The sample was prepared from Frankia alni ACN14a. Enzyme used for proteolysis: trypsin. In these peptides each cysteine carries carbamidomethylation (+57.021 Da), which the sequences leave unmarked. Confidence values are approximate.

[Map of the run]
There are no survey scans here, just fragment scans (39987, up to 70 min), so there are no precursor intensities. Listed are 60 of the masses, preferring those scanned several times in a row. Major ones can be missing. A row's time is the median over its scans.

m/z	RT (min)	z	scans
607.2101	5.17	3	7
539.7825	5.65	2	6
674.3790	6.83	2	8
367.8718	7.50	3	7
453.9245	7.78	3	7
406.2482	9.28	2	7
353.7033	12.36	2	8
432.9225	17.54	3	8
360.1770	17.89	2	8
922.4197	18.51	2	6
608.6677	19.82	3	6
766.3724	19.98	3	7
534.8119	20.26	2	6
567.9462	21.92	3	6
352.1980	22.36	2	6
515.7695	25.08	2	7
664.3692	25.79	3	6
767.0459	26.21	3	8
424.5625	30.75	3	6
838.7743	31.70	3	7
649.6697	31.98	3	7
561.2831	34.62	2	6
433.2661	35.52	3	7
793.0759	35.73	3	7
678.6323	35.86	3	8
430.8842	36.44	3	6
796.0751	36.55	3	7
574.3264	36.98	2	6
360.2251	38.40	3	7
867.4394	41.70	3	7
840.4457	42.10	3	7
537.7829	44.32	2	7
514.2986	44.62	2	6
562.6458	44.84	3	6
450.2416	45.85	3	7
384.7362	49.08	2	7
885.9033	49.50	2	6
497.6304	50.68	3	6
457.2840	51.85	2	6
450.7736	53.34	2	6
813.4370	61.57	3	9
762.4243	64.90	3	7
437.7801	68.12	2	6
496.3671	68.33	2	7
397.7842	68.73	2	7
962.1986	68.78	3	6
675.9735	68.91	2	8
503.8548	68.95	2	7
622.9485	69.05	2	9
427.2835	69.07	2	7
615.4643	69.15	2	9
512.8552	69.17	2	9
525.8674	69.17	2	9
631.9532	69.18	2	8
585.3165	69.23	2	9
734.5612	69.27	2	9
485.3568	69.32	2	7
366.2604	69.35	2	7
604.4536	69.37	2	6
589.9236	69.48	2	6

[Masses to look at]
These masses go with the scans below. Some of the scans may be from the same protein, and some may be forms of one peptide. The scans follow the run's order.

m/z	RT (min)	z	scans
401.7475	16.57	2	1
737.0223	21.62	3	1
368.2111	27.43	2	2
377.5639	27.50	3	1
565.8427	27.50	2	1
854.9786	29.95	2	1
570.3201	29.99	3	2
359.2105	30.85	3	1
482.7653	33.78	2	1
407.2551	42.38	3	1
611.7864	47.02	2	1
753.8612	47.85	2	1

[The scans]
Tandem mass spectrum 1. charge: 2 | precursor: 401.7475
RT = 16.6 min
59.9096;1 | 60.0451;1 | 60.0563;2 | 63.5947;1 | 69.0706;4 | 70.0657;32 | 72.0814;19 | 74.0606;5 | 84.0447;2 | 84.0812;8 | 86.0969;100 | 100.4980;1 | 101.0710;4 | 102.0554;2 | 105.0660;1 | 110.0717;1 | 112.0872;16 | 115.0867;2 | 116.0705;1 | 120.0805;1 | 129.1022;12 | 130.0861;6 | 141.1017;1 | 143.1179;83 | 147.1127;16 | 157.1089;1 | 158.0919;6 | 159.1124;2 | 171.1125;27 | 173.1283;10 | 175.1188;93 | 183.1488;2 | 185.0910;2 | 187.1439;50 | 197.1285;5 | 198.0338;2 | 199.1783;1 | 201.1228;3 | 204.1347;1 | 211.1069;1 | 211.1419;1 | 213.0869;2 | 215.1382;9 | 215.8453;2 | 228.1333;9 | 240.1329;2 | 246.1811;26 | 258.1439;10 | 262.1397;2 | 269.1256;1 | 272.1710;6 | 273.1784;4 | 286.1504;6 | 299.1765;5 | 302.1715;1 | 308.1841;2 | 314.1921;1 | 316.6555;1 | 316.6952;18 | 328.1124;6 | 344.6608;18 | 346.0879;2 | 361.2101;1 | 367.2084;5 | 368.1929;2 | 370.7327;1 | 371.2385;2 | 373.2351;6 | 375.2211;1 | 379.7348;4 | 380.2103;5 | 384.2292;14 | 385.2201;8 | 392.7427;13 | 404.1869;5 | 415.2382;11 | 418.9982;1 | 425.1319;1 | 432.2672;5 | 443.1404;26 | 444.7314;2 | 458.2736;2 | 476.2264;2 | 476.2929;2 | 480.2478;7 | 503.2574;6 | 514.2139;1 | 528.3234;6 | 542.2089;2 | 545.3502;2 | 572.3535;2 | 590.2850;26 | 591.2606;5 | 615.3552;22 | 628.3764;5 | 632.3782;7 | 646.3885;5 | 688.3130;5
Leading candidate: GLSLTRR
ID confidence: moderate, 80%
From: Enoyl-[acyl-carrier-protein] reductase [NADH] (NADH-dependent enoyl-ACP reductase) (FRAAL4522, Q0RH69), if the peptide is right
Ions assigned:
ion	m/z
immonium L/I	86.0969
y1	175.1188
a2	143.1179
b2	171.1125
y5-NH3	615.3552
y5++	316.6952
immonium R-NH3	112.0872
precursor-H2O++	392.7427
y3-NH3	415.2382
b3	258.1439
int(LS-CO)	173.1283
y5	632.3782
y1-NH3	158.0919
y4-NH3	528.3234
y6++	373.2351
y3	432.2672
b6	628.3764
immonium T	74.0606
y4++	273.1784
int(LS)	201.1228
int(SLTR)	458.2736
b3-H2O	240.1329
int(LTR)	371.2385
y4	545.3502
y5-NH3++	308.1841
immonium S	60.0451
y2-NH3	314.1921
y1-H2O	157.1089
Looks chimeric with: TLSVNDR (2+), giving b2 215.1382, b3 302.1715, y3 404.1869, y4 503.2574, y5 590.2850

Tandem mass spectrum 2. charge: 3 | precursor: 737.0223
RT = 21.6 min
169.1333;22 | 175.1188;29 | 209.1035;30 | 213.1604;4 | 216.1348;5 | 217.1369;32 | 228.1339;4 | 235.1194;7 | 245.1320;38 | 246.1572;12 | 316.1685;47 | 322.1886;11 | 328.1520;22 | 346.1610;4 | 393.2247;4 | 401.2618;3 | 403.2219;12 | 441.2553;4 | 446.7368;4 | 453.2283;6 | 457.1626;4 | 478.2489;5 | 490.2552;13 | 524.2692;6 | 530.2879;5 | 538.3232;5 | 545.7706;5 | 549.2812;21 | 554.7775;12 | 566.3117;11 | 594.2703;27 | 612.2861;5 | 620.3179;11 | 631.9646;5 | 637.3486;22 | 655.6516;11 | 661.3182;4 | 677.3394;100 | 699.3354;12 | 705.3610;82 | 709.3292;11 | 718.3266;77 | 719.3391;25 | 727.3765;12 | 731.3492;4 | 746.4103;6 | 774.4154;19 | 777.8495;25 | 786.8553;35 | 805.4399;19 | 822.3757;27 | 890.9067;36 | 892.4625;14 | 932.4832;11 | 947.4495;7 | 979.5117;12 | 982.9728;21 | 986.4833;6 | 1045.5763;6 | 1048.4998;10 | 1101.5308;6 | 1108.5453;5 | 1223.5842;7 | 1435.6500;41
Leading candidate: LMAIHAHPDDESSKGAATMAR
ID confidence: very strong, 99%
From: Mycothiol S-conjugate amidase (mca, Q0RCI9)
Ions assigned:
ion	m/z
y7	677.3394
y14++	718.3266
b3	316.1685
y14	1435.6500
b2	245.1320
y17++	890.9067
y15++	786.8553
a2	217.1369
int(HA)	209.1035
y1	175.1188
y16++	822.3757
y15-H2O++	777.8495
b6	637.3486
y19++	982.9728
y5	549.2812
b7	774.4154
y8	805.4399
y9	892.4625
y10++	490.2552
y11++	554.7775
y10	979.5117
y2	246.1572
y8++	403.2219
y6	620.3179
y19+++	655.6516
y14-H2O++	709.3292
int(AIH)	322.1886
b5	566.3117
y20++	1048.4998
y18++	947.4495
y12	1223.5842
int(HP)	235.1194
b9	986.4833
b10	1101.5308
a7	746.4103
int(MAIH)	453.2283
y4	478.2489
y12++	612.2861
y18+++	631.9646
y11	1108.5453
y11-H2O++	545.7706
int(SK)	216.1348
precursor-NH3+++	731.3492
int(HAH)	346.1610
y9++	446.7368
int(AIHA)	393.2247

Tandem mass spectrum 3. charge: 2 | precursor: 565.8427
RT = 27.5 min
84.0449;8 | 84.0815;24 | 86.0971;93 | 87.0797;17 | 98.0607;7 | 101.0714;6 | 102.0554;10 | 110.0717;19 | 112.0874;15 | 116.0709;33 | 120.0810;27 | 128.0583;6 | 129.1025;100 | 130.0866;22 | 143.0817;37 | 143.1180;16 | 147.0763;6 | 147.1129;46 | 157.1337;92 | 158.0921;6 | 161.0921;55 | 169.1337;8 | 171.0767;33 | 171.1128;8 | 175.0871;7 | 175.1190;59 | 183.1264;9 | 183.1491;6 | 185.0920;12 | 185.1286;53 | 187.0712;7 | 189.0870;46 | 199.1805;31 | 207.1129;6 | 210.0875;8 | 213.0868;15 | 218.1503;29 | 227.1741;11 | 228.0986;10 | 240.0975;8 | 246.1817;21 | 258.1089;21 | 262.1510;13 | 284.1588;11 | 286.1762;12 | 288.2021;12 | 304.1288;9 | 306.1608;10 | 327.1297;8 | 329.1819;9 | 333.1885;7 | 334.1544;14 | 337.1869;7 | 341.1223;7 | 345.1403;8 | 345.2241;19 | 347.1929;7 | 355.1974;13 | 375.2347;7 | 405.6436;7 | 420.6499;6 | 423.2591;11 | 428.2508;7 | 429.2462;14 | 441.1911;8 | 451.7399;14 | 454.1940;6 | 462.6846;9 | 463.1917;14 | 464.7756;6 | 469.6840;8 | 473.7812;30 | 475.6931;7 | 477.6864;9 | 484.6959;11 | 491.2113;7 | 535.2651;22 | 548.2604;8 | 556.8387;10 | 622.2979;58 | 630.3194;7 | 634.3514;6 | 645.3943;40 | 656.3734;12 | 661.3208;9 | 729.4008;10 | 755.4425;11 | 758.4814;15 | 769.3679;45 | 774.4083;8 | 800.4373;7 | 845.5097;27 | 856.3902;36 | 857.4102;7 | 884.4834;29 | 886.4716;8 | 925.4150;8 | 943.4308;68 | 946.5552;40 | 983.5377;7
Leading candidate: ALTSLGLKEAK
ID confidence: very strong, 99%
From: Large ribosomal subunit protein bL12 (rplL, Q0RRT2)
Ions assigned:
ion	m/z
y1-H2O	129.1025
immonium L/I	86.0971
a2	157.1337
b2	185.1286
y1	147.1129
y6	645.3943
y9	946.5552
y9++	473.7812
y2	218.1503
y8	845.5097
immonium K-NH3	84.0815
y1-NH3	130.0866
y7	758.4814
b4-H2O	355.1974
b3	286.1762
y8++	423.2591
precursor-H2O++	556.8387
immonium E	102.0554
y3-H2O	329.1819
immonium E-H2O	84.0449
int(GLKE)	428.2508
y3	347.1929
y9-H2O++	464.7756
Looks chimeric with: STSSFSCLSR (2+), giving y1 175.1190, b2 189.0870, y2 262.1510, y3 375.2347, y4 535.2651, y5 622.2979, y6 769.3679, y8 943.4308

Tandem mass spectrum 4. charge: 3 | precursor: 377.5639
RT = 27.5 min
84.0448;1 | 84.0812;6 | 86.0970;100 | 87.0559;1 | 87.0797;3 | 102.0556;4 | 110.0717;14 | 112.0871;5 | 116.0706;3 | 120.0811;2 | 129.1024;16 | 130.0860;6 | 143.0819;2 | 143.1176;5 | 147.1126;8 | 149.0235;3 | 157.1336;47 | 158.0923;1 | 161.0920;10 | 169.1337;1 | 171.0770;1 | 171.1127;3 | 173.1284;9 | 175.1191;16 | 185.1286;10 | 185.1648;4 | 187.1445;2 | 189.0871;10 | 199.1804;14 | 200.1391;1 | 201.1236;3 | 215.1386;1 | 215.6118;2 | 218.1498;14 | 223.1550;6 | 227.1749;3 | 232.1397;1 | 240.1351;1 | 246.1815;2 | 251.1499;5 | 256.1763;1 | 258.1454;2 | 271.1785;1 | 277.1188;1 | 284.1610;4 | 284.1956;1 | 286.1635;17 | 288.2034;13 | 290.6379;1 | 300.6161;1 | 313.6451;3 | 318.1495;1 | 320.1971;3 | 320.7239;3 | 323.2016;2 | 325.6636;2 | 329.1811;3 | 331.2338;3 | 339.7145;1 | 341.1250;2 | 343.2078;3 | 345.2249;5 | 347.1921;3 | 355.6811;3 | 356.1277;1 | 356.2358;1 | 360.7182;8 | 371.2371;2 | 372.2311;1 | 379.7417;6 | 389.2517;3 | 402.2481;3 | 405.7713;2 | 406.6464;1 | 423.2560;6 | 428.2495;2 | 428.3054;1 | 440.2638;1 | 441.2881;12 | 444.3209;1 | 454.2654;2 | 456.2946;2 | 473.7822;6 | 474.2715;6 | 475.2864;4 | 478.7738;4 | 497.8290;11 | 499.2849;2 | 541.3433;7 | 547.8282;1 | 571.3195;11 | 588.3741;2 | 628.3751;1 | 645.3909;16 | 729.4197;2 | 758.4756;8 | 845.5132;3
The same neutral mass as scan 3, at another charge and at about the same time. Shared peaks include scan 3's y1, y2, y3, y6, y7, y8, y8++ and y9++.
Leading candidate: ALTSLGLKEAK
ID confidence: very strong, 99%
From: Large ribosomal subunit protein bL12 (rplL, Q0RRT2)
Ions assigned:
ion	m/z
immonium L/I	86.0970
a2	157.1336
y1-H2O	129.1024
y6	645.3909
y2	218.1498
b2	185.1286
int(TS-CO)	161.0920
int(TS)	189.0871
y1	147.1126
y7	758.4756
y7++	379.7417
y9++	473.7822
immonium K-NH3	84.0812
y8++	423.2560
y1-NH3	130.0860
int(LG-CO)	143.1176
immonium E	102.0556
y4	475.2864
int(LG)	171.1127
y8	845.5132
y2-NH3	201.1236
y3	347.1921
y3-H2O	329.1811
int(LT-CO)	187.1445
y5	588.3741
y6++	323.2016
int(GLKE)	428.2495
int(KE)	258.1454
int(LGL)	284.1956
int(TS-H2O)	171.0770
immonium E-H2O	84.0448
int(KE-H2O)	240.1351
int(LT)	215.1386
y2-H2O	200.1391

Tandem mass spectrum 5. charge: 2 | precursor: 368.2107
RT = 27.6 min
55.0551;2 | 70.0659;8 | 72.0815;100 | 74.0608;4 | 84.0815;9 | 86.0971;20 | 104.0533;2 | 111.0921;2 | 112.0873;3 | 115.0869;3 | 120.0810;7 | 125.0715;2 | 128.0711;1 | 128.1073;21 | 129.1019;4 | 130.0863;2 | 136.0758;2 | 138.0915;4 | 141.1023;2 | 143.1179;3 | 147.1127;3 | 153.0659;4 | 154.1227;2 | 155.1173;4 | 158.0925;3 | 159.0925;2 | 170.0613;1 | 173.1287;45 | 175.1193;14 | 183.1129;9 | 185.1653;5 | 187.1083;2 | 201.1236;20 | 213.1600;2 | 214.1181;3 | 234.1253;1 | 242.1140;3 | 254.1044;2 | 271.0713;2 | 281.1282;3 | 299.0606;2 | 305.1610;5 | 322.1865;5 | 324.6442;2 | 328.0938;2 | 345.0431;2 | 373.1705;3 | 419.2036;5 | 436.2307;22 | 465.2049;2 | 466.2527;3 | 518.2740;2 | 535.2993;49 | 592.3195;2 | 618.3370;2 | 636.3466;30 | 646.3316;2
Leading candidate: VLSGFGR
ID confidence: moderate, 80%
Runners-up: VLSGGFR (very weak, 10%)
These differ by one swap of neighbours.
From: Enoyl-[acyl-carrier-protein] reductase [NADH] (NADH-dependent enoyl-ACP reductase) (FRAAL4522, Q0RH69), if the peptide is right
Ions assigned (best match):
ion	m/z
immonium V	72.0815
int(LS-CO)	173.1287
y6	636.3466
y4	436.2307
int(LS)	201.1236
immonium L/I	86.0971
y1	175.1193
int(LS-H2O)	183.1129
immonium F	120.0810
y4-NH3	419.2036
a2	185.1653
y1-NH3	158.0925
immonium R-NH3	112.0873
b2	213.1600
y6-H2O	618.3370

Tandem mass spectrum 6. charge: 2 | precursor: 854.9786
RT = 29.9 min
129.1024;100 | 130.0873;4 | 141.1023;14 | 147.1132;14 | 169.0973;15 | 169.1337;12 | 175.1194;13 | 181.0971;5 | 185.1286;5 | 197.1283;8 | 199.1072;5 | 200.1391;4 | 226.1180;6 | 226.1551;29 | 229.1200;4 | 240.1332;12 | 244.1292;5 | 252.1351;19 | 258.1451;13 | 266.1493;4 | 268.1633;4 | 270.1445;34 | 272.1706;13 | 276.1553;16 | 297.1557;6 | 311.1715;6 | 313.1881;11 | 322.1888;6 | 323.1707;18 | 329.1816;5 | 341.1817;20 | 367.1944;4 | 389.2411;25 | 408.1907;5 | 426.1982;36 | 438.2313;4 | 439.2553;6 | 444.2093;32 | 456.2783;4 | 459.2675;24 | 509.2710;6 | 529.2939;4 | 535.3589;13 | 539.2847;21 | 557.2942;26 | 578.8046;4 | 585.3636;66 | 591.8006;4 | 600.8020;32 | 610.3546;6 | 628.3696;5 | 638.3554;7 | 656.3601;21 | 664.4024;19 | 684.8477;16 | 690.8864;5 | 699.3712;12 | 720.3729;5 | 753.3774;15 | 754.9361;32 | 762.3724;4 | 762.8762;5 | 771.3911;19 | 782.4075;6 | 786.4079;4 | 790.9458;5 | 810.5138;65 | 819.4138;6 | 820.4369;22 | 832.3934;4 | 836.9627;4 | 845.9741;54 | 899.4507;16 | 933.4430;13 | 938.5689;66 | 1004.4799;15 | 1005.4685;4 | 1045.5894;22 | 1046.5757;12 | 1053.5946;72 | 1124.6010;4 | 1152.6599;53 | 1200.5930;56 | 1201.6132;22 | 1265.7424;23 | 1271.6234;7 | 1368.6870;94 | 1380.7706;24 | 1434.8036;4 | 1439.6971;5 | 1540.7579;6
Leading candidate: EAKDLVDGAPKPVLEK
ID confidence: very strong, 99%
From: Large ribosomal subunit protein bL12 (rplL, Q0RRT2)
Ions assigned:
ion	m/z
y1-H2O	129.1024
y10	1053.5946
y5	585.3636
y9	938.5689
y7	810.5138
precursor-H2O++	845.9741
y11	1152.6599
b4-H2O	426.1982
b4	444.2093
y14++	754.9361
int(PK)	226.1551
b5	557.2942
y3	389.2411
y13	1380.7706
y12	1265.7424
b5-H2O	539.2847
b6	656.3601
b7	771.3911
int(PKPVLE)	664.4024
y2	276.1553
b9	899.4507
int(AP)	169.0973
b7-H2O	753.3774
int(AP-CO)	141.1023
y1	147.1132
int(PKPVL)	535.3589
y2-H2O	258.1451
int(PV-CO)	169.1337
int(PV)	197.1283
b6-H2O	638.3554
int(GAP)	226.1180
int(PVLE)	439.2553
b3-H2O	311.1715
a6	628.3696
b3	329.1816
y13++	690.8864
int(KD)	244.1292
int(AK)	200.1391
int(DL)	229.1200
b11	1124.6010
y1-NH3	130.0873

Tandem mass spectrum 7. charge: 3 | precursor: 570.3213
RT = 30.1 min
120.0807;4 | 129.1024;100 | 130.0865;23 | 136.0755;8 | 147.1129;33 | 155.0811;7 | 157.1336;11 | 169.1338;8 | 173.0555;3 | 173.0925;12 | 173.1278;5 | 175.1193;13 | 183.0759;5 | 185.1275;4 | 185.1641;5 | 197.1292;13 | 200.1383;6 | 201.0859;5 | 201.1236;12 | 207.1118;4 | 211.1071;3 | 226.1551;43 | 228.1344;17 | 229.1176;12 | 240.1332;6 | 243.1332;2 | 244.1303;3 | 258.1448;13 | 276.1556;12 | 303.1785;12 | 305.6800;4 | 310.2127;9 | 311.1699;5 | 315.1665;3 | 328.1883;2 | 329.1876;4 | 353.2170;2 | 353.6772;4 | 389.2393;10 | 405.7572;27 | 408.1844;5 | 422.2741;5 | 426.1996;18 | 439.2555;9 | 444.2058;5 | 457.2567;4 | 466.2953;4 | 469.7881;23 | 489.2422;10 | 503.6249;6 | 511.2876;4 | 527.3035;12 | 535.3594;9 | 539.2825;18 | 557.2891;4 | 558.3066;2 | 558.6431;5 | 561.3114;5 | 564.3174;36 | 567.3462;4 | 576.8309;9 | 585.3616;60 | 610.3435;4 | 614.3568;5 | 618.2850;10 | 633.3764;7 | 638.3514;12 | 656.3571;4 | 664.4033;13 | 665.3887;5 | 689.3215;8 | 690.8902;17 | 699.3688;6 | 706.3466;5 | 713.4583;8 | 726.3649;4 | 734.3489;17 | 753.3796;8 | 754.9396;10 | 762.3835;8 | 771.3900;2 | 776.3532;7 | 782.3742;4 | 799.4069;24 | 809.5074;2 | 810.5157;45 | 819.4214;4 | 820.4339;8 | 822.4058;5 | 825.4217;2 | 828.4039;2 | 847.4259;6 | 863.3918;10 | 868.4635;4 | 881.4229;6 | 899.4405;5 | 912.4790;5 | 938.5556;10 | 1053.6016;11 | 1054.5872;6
The same neutral mass as scan 6, in a different charge state and at about the same time. Recurring here: scan 6's y2, y3, y5, y7, y9, y10, y13++ and y14++.
Leading candidate: EAKDLVDGAPKPVLEK
ID confidence: very strong, 99%
From: Large ribosomal subunit protein bL12 (rplL, Q0RRT2)
Ions assigned:
ion	m/z
y1-H2O	129.1024
y5	585.3616
y7	810.5157
int(PK)	226.1551
precursor-H2O+++	564.3174
y1	147.1129
y7++	405.7572
y1-NH3	130.0865
y9++	469.7881
b5-H2O	539.2825
b4-H2O	426.1996
y13++	690.8902
y2-H2O	258.1448
int(PKPVLE)	664.4033
int(PV)	197.1292
int(DL-CO)	201.1236
a2	173.0925
y10++	527.3035
y2	276.1556
b6-H2O	638.3514
int(DL)	229.1176
y10	1053.6016
y9	938.5556
y3	389.2393
y14++	754.9396
int(PVLE)	439.2555
int(PKPVL)	535.3594
int(PVL)	310.2127
y11++	576.8309
b7-H2O	753.3796
y6	713.4583
int(PV-CO)	169.1338
y12++	633.3764
y14+++	503.6249
b9-H2O	881.4229
int(AK)	200.1383
b4	444.2058
int(PKPV)	422.2741
b3-H2O	311.1699
b2-H2O	183.0759
b9	899.4405
b2	201.0859
b6	656.3571
b5	557.2891
y5-H2O	567.3462
b3	329.1876
int(AKD)	315.1665
int(DG)	173.0555
int(KD)	244.1303
b8	828.4039
int(LE)	243.1332
b7	771.3900
int(DLV)	328.1883

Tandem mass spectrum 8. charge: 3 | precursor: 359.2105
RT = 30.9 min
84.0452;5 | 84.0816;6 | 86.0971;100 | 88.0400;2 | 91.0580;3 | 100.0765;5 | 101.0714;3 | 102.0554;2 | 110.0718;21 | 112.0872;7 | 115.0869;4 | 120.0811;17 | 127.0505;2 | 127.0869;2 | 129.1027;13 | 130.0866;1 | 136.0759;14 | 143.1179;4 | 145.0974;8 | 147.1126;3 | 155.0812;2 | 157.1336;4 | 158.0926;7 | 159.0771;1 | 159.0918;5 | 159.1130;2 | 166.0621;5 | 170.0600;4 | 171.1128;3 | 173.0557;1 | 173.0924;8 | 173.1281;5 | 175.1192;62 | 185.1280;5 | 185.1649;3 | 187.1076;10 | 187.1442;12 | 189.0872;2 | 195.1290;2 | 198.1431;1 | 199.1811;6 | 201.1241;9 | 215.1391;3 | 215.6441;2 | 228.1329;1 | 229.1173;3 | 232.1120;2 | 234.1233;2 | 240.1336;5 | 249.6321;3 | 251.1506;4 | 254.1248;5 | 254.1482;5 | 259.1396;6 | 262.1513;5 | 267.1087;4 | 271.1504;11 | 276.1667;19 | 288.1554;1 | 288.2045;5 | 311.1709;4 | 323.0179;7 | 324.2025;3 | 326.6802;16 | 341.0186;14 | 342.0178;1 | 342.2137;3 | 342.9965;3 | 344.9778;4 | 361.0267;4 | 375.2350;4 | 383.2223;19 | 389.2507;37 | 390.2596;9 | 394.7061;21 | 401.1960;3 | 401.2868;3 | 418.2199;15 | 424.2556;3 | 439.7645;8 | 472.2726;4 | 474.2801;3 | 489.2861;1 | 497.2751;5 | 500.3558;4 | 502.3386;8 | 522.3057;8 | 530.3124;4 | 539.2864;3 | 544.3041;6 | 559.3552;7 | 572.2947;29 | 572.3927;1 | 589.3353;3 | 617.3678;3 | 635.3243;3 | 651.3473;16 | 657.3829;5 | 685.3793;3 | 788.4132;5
Leading candidate: no reliable match
Several fragments fit a peptide of similar m/z: NRFPGIITR (3+), giving y1 175.1192, b2 271.1504, y2 276.1667, y3 389.2507, b3 418.2199, y4 502.3386, y5 559.3552, b5 572.2947, b6 685.3793

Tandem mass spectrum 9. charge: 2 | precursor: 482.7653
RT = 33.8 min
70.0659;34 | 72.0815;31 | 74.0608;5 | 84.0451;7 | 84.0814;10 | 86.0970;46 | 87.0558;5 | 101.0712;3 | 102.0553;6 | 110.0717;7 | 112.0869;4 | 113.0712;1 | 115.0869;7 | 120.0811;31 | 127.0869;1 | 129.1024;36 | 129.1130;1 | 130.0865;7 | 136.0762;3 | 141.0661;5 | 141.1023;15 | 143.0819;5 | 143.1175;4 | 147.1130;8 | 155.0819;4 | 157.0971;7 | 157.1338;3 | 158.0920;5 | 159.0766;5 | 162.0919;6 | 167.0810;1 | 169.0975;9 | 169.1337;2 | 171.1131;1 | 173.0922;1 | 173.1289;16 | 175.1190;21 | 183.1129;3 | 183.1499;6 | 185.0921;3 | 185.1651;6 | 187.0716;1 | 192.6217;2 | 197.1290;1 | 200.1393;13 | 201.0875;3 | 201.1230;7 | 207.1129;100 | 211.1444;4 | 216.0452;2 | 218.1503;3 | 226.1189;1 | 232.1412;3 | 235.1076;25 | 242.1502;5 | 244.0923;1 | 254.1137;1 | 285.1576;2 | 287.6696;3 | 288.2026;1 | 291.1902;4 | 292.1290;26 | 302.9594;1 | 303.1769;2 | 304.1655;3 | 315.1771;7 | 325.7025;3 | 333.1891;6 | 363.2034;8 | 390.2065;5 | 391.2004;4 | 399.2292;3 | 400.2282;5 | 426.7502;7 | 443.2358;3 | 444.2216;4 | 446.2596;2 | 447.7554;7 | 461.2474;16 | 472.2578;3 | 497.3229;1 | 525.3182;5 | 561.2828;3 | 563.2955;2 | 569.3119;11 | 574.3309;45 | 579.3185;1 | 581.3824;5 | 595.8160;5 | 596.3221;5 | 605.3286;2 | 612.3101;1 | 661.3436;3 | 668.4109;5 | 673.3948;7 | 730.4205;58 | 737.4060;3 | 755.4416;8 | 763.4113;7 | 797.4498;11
Leading candidate: SFGVIQTGR
ID confidence: very strong, 99%
From: Glucose-1-phosphate adenylyltransferase (glgC, Q0RH38)
Ions assigned:
ion	m/z
a2	207.1129
y7	730.4205
immonium L/I	86.0970
y5	574.3309
int(GV-CO)	129.1024
immonium V	72.0815
immonium F	120.0811
b3	292.1290
b2	235.1076
y1	175.1190
y4	461.2474
a4	363.2034
y6	673.3948
y3-H2O	315.1771
immonium Q-NH3	84.0451
int(GV)	157.0971
y3	333.1891
int(TG)	159.0766
y1-NH3	158.0920
int(TG-H2O)	141.0661
int(IQ)	242.1502
immonium T	74.0608
y4-NH3	444.2216
immonium R-NH3	112.0869
b4	391.2004
y2	232.1412
immonium Q	101.0712
y4-H2O	443.2358
int(FGV)	304.1655
y5++	287.6696
immonium R	129.1130

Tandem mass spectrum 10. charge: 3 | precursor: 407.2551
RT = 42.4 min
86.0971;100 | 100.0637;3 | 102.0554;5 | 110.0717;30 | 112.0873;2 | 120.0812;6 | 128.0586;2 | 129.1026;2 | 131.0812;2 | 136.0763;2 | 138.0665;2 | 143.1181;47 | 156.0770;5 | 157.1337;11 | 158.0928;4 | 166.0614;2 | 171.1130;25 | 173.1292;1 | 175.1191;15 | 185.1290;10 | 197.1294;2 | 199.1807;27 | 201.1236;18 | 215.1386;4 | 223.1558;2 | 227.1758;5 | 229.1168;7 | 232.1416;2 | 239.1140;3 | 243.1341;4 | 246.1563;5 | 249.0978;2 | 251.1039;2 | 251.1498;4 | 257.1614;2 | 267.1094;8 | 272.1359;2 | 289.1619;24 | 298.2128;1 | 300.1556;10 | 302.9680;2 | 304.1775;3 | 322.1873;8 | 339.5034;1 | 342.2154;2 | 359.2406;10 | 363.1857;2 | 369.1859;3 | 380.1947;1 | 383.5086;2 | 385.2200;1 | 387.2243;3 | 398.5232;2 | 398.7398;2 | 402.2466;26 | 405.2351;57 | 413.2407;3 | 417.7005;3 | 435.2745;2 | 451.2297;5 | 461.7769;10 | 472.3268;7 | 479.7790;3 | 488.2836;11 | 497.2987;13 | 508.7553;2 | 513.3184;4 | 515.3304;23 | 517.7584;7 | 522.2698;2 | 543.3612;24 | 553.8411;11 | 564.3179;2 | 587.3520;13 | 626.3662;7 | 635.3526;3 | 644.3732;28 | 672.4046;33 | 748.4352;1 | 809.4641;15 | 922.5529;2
Leading candidate: ILALHEALLAR
ID confidence: very strong, 99%
From: Mycothiol S-conjugate amidase (mca, Q0RCI9)
Ions assigned:
ion	m/z
immonium L/I	86.0971
y7++	405.2351
y6	672.4046
immonium H	110.0717
a2	199.1807
y5	543.3612
y1	175.1191
y7	809.4641
y9++	497.2987
int(LA-CO)	157.1337
y10++	553.8411
y3	359.2406
int(LA)	185.1290
y8++	461.7769
int(ALH)	322.1873
int(HE)	267.1094
y4	472.3268
immonium E	102.0554
y2	246.1563
b2	227.1758
int(ALHE)	451.2297
int(LH)	251.1498
y1-NH3	158.0928
int(HE-CO)	239.1140
immonium R-NH3	112.0873
int(LH-CO)	223.1558
y8	922.5529
int(LALH)	435.2745
int(HE-H2O)	249.0978
y3-NH3	342.2154
int(LHE)	380.1947
b3	298.2128
b7	748.4352

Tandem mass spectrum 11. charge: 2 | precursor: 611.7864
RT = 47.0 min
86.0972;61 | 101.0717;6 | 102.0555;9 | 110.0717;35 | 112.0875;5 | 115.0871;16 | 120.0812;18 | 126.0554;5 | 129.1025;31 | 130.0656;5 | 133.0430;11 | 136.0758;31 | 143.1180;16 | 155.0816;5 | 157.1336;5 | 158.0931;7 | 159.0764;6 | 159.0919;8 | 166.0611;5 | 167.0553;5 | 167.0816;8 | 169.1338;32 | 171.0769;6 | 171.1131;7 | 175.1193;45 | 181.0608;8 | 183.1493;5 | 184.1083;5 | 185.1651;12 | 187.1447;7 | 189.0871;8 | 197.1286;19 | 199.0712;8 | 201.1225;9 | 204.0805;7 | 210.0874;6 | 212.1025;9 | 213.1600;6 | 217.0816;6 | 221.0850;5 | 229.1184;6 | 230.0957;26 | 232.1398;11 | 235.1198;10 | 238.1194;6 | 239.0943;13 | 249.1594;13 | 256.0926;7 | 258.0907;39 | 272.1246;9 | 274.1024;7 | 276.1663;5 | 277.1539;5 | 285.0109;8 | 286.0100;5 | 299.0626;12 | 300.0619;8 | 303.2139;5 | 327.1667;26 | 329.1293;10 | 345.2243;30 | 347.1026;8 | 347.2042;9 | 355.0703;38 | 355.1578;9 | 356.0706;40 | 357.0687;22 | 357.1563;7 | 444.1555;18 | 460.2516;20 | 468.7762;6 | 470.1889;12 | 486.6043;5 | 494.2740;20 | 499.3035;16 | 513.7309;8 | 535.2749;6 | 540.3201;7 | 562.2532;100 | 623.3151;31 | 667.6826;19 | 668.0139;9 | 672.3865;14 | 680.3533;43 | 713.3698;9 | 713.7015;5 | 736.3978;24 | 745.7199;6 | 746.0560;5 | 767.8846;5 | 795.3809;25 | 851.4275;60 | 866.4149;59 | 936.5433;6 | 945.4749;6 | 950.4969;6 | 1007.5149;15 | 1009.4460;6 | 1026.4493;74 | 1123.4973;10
Leading candidate: VPCADWFATR
ID confidence: very strong, 99%
From: Mycothiol S-conjugate amidase (mca, Q0RCI9)
Ions assigned:
ion	m/z
y9++	562.2532
y8	1026.4493
y7	866.4149
y1	175.1193
y5	680.3533
a2	169.1338
y6	795.3809
y4	494.2740
b2	197.1286
immonium F	120.0812
int(PCAD)	444.1555
immonium C(cam)	133.0430
y9	1123.4973
int(PCA)	329.1293
y3	347.2042
immonium W	159.0919
int(CAD)	347.1026
y8++	513.7309
y1-NH3	158.0931
b3	357.1563
immonium R-NH3	112.0875
y2	276.1663

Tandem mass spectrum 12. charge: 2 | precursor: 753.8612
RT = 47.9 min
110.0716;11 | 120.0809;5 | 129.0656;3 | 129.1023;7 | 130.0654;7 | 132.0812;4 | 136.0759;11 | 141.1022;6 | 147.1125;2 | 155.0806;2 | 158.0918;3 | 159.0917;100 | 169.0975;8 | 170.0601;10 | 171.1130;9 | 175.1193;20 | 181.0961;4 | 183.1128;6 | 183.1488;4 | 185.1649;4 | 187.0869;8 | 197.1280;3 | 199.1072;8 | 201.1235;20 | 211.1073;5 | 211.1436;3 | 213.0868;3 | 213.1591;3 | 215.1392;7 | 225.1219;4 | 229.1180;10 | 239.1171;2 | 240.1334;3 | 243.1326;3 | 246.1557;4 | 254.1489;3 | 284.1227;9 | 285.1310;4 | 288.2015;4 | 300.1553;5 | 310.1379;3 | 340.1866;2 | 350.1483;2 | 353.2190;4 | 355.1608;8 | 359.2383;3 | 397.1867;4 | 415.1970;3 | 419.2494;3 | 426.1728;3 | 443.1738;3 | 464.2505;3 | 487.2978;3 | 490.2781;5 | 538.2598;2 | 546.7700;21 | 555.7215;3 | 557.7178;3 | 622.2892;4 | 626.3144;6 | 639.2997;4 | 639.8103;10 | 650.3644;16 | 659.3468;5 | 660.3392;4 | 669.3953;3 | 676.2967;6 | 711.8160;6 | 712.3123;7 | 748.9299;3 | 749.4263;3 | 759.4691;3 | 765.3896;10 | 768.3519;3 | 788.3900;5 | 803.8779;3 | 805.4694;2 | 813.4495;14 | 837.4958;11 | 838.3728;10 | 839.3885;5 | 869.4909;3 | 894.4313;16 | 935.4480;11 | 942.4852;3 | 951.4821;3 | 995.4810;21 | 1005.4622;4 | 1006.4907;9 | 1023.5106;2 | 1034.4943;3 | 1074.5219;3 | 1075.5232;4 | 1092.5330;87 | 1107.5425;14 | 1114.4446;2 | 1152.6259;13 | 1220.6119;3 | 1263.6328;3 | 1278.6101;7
Leading candidate: EVWPTEDYQLAR
ID confidence: very strong, 99%
From: Mycothiol S-conjugate amidase (mca, Q0RCI9)
Ions assigned:
ion	m/z
immonium W	159.0917
y9	1092.5330
y9++	546.7700
y8	995.4810
a2	201.1235
y1	175.1193
y7	894.4313
y5	650.3644
immonium Y	136.0759
b2	229.1180
y6	765.3896
y10++	639.8103
int(PT-CO)	171.1130
int(PT)	199.1072
y10	1278.6101
b2-H2O	211.1073
b3-H2O	397.1867
int(PT-H2O)	181.0961
y2	246.1557
y9-H2O M+1	1075.5232
y3	359.2383
y9-H2O	1074.5219
y4	487.2978
int(PTED)	443.1738
b3	415.1970
y1-NH3	158.0918
y9-NH3++	538.2598

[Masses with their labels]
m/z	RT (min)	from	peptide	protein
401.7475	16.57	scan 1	GLSLTRR (uncertain)	Enoyl-[acyl-carrier-protein] reductase [NADH] (NADH-dependent enoyl-ACP reductase) (Q0RH69), if the peptide is right
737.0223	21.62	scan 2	LMAIHAHPDDESSKGAATMAR	mca
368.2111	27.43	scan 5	VLSGFGR (uncertain)	Enoyl-[acyl-carrier-protein] reductase [NADH] (NADH-dependent enoyl-ACP reductase) (Q0RH69), if the peptide is right
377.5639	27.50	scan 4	ALTSLGLKEAK	rplL
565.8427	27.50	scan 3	ALTSLGLKEAK	rplL
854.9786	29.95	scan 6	EAKDLVDGAPKPVLEK	rplL
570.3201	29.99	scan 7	EAKDLVDGAPKPVLEK	rplL
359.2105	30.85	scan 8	no label	-
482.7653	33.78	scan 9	SFGVIQTGR	glgC
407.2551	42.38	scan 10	ILALHEALLAR	mca
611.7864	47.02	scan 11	VPCADWFATR	mca
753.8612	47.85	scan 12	EVWPTEDYQLAR	mca

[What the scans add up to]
- Scans 2, 10, 11 and 12: 4 peptides of Mycothiol S-conjugate amidase (mca, Q0RCI9). These scans cover residues 115-135, 299-309, 336-345 and 372-383 of its 400 residues.
- Scans 3, 4, 6 and 7: 2 peptides of Large ribosomal subunit protein bL12 (rplL, Q0RRT2). These scans cover residues 84-107 of its 130 residues.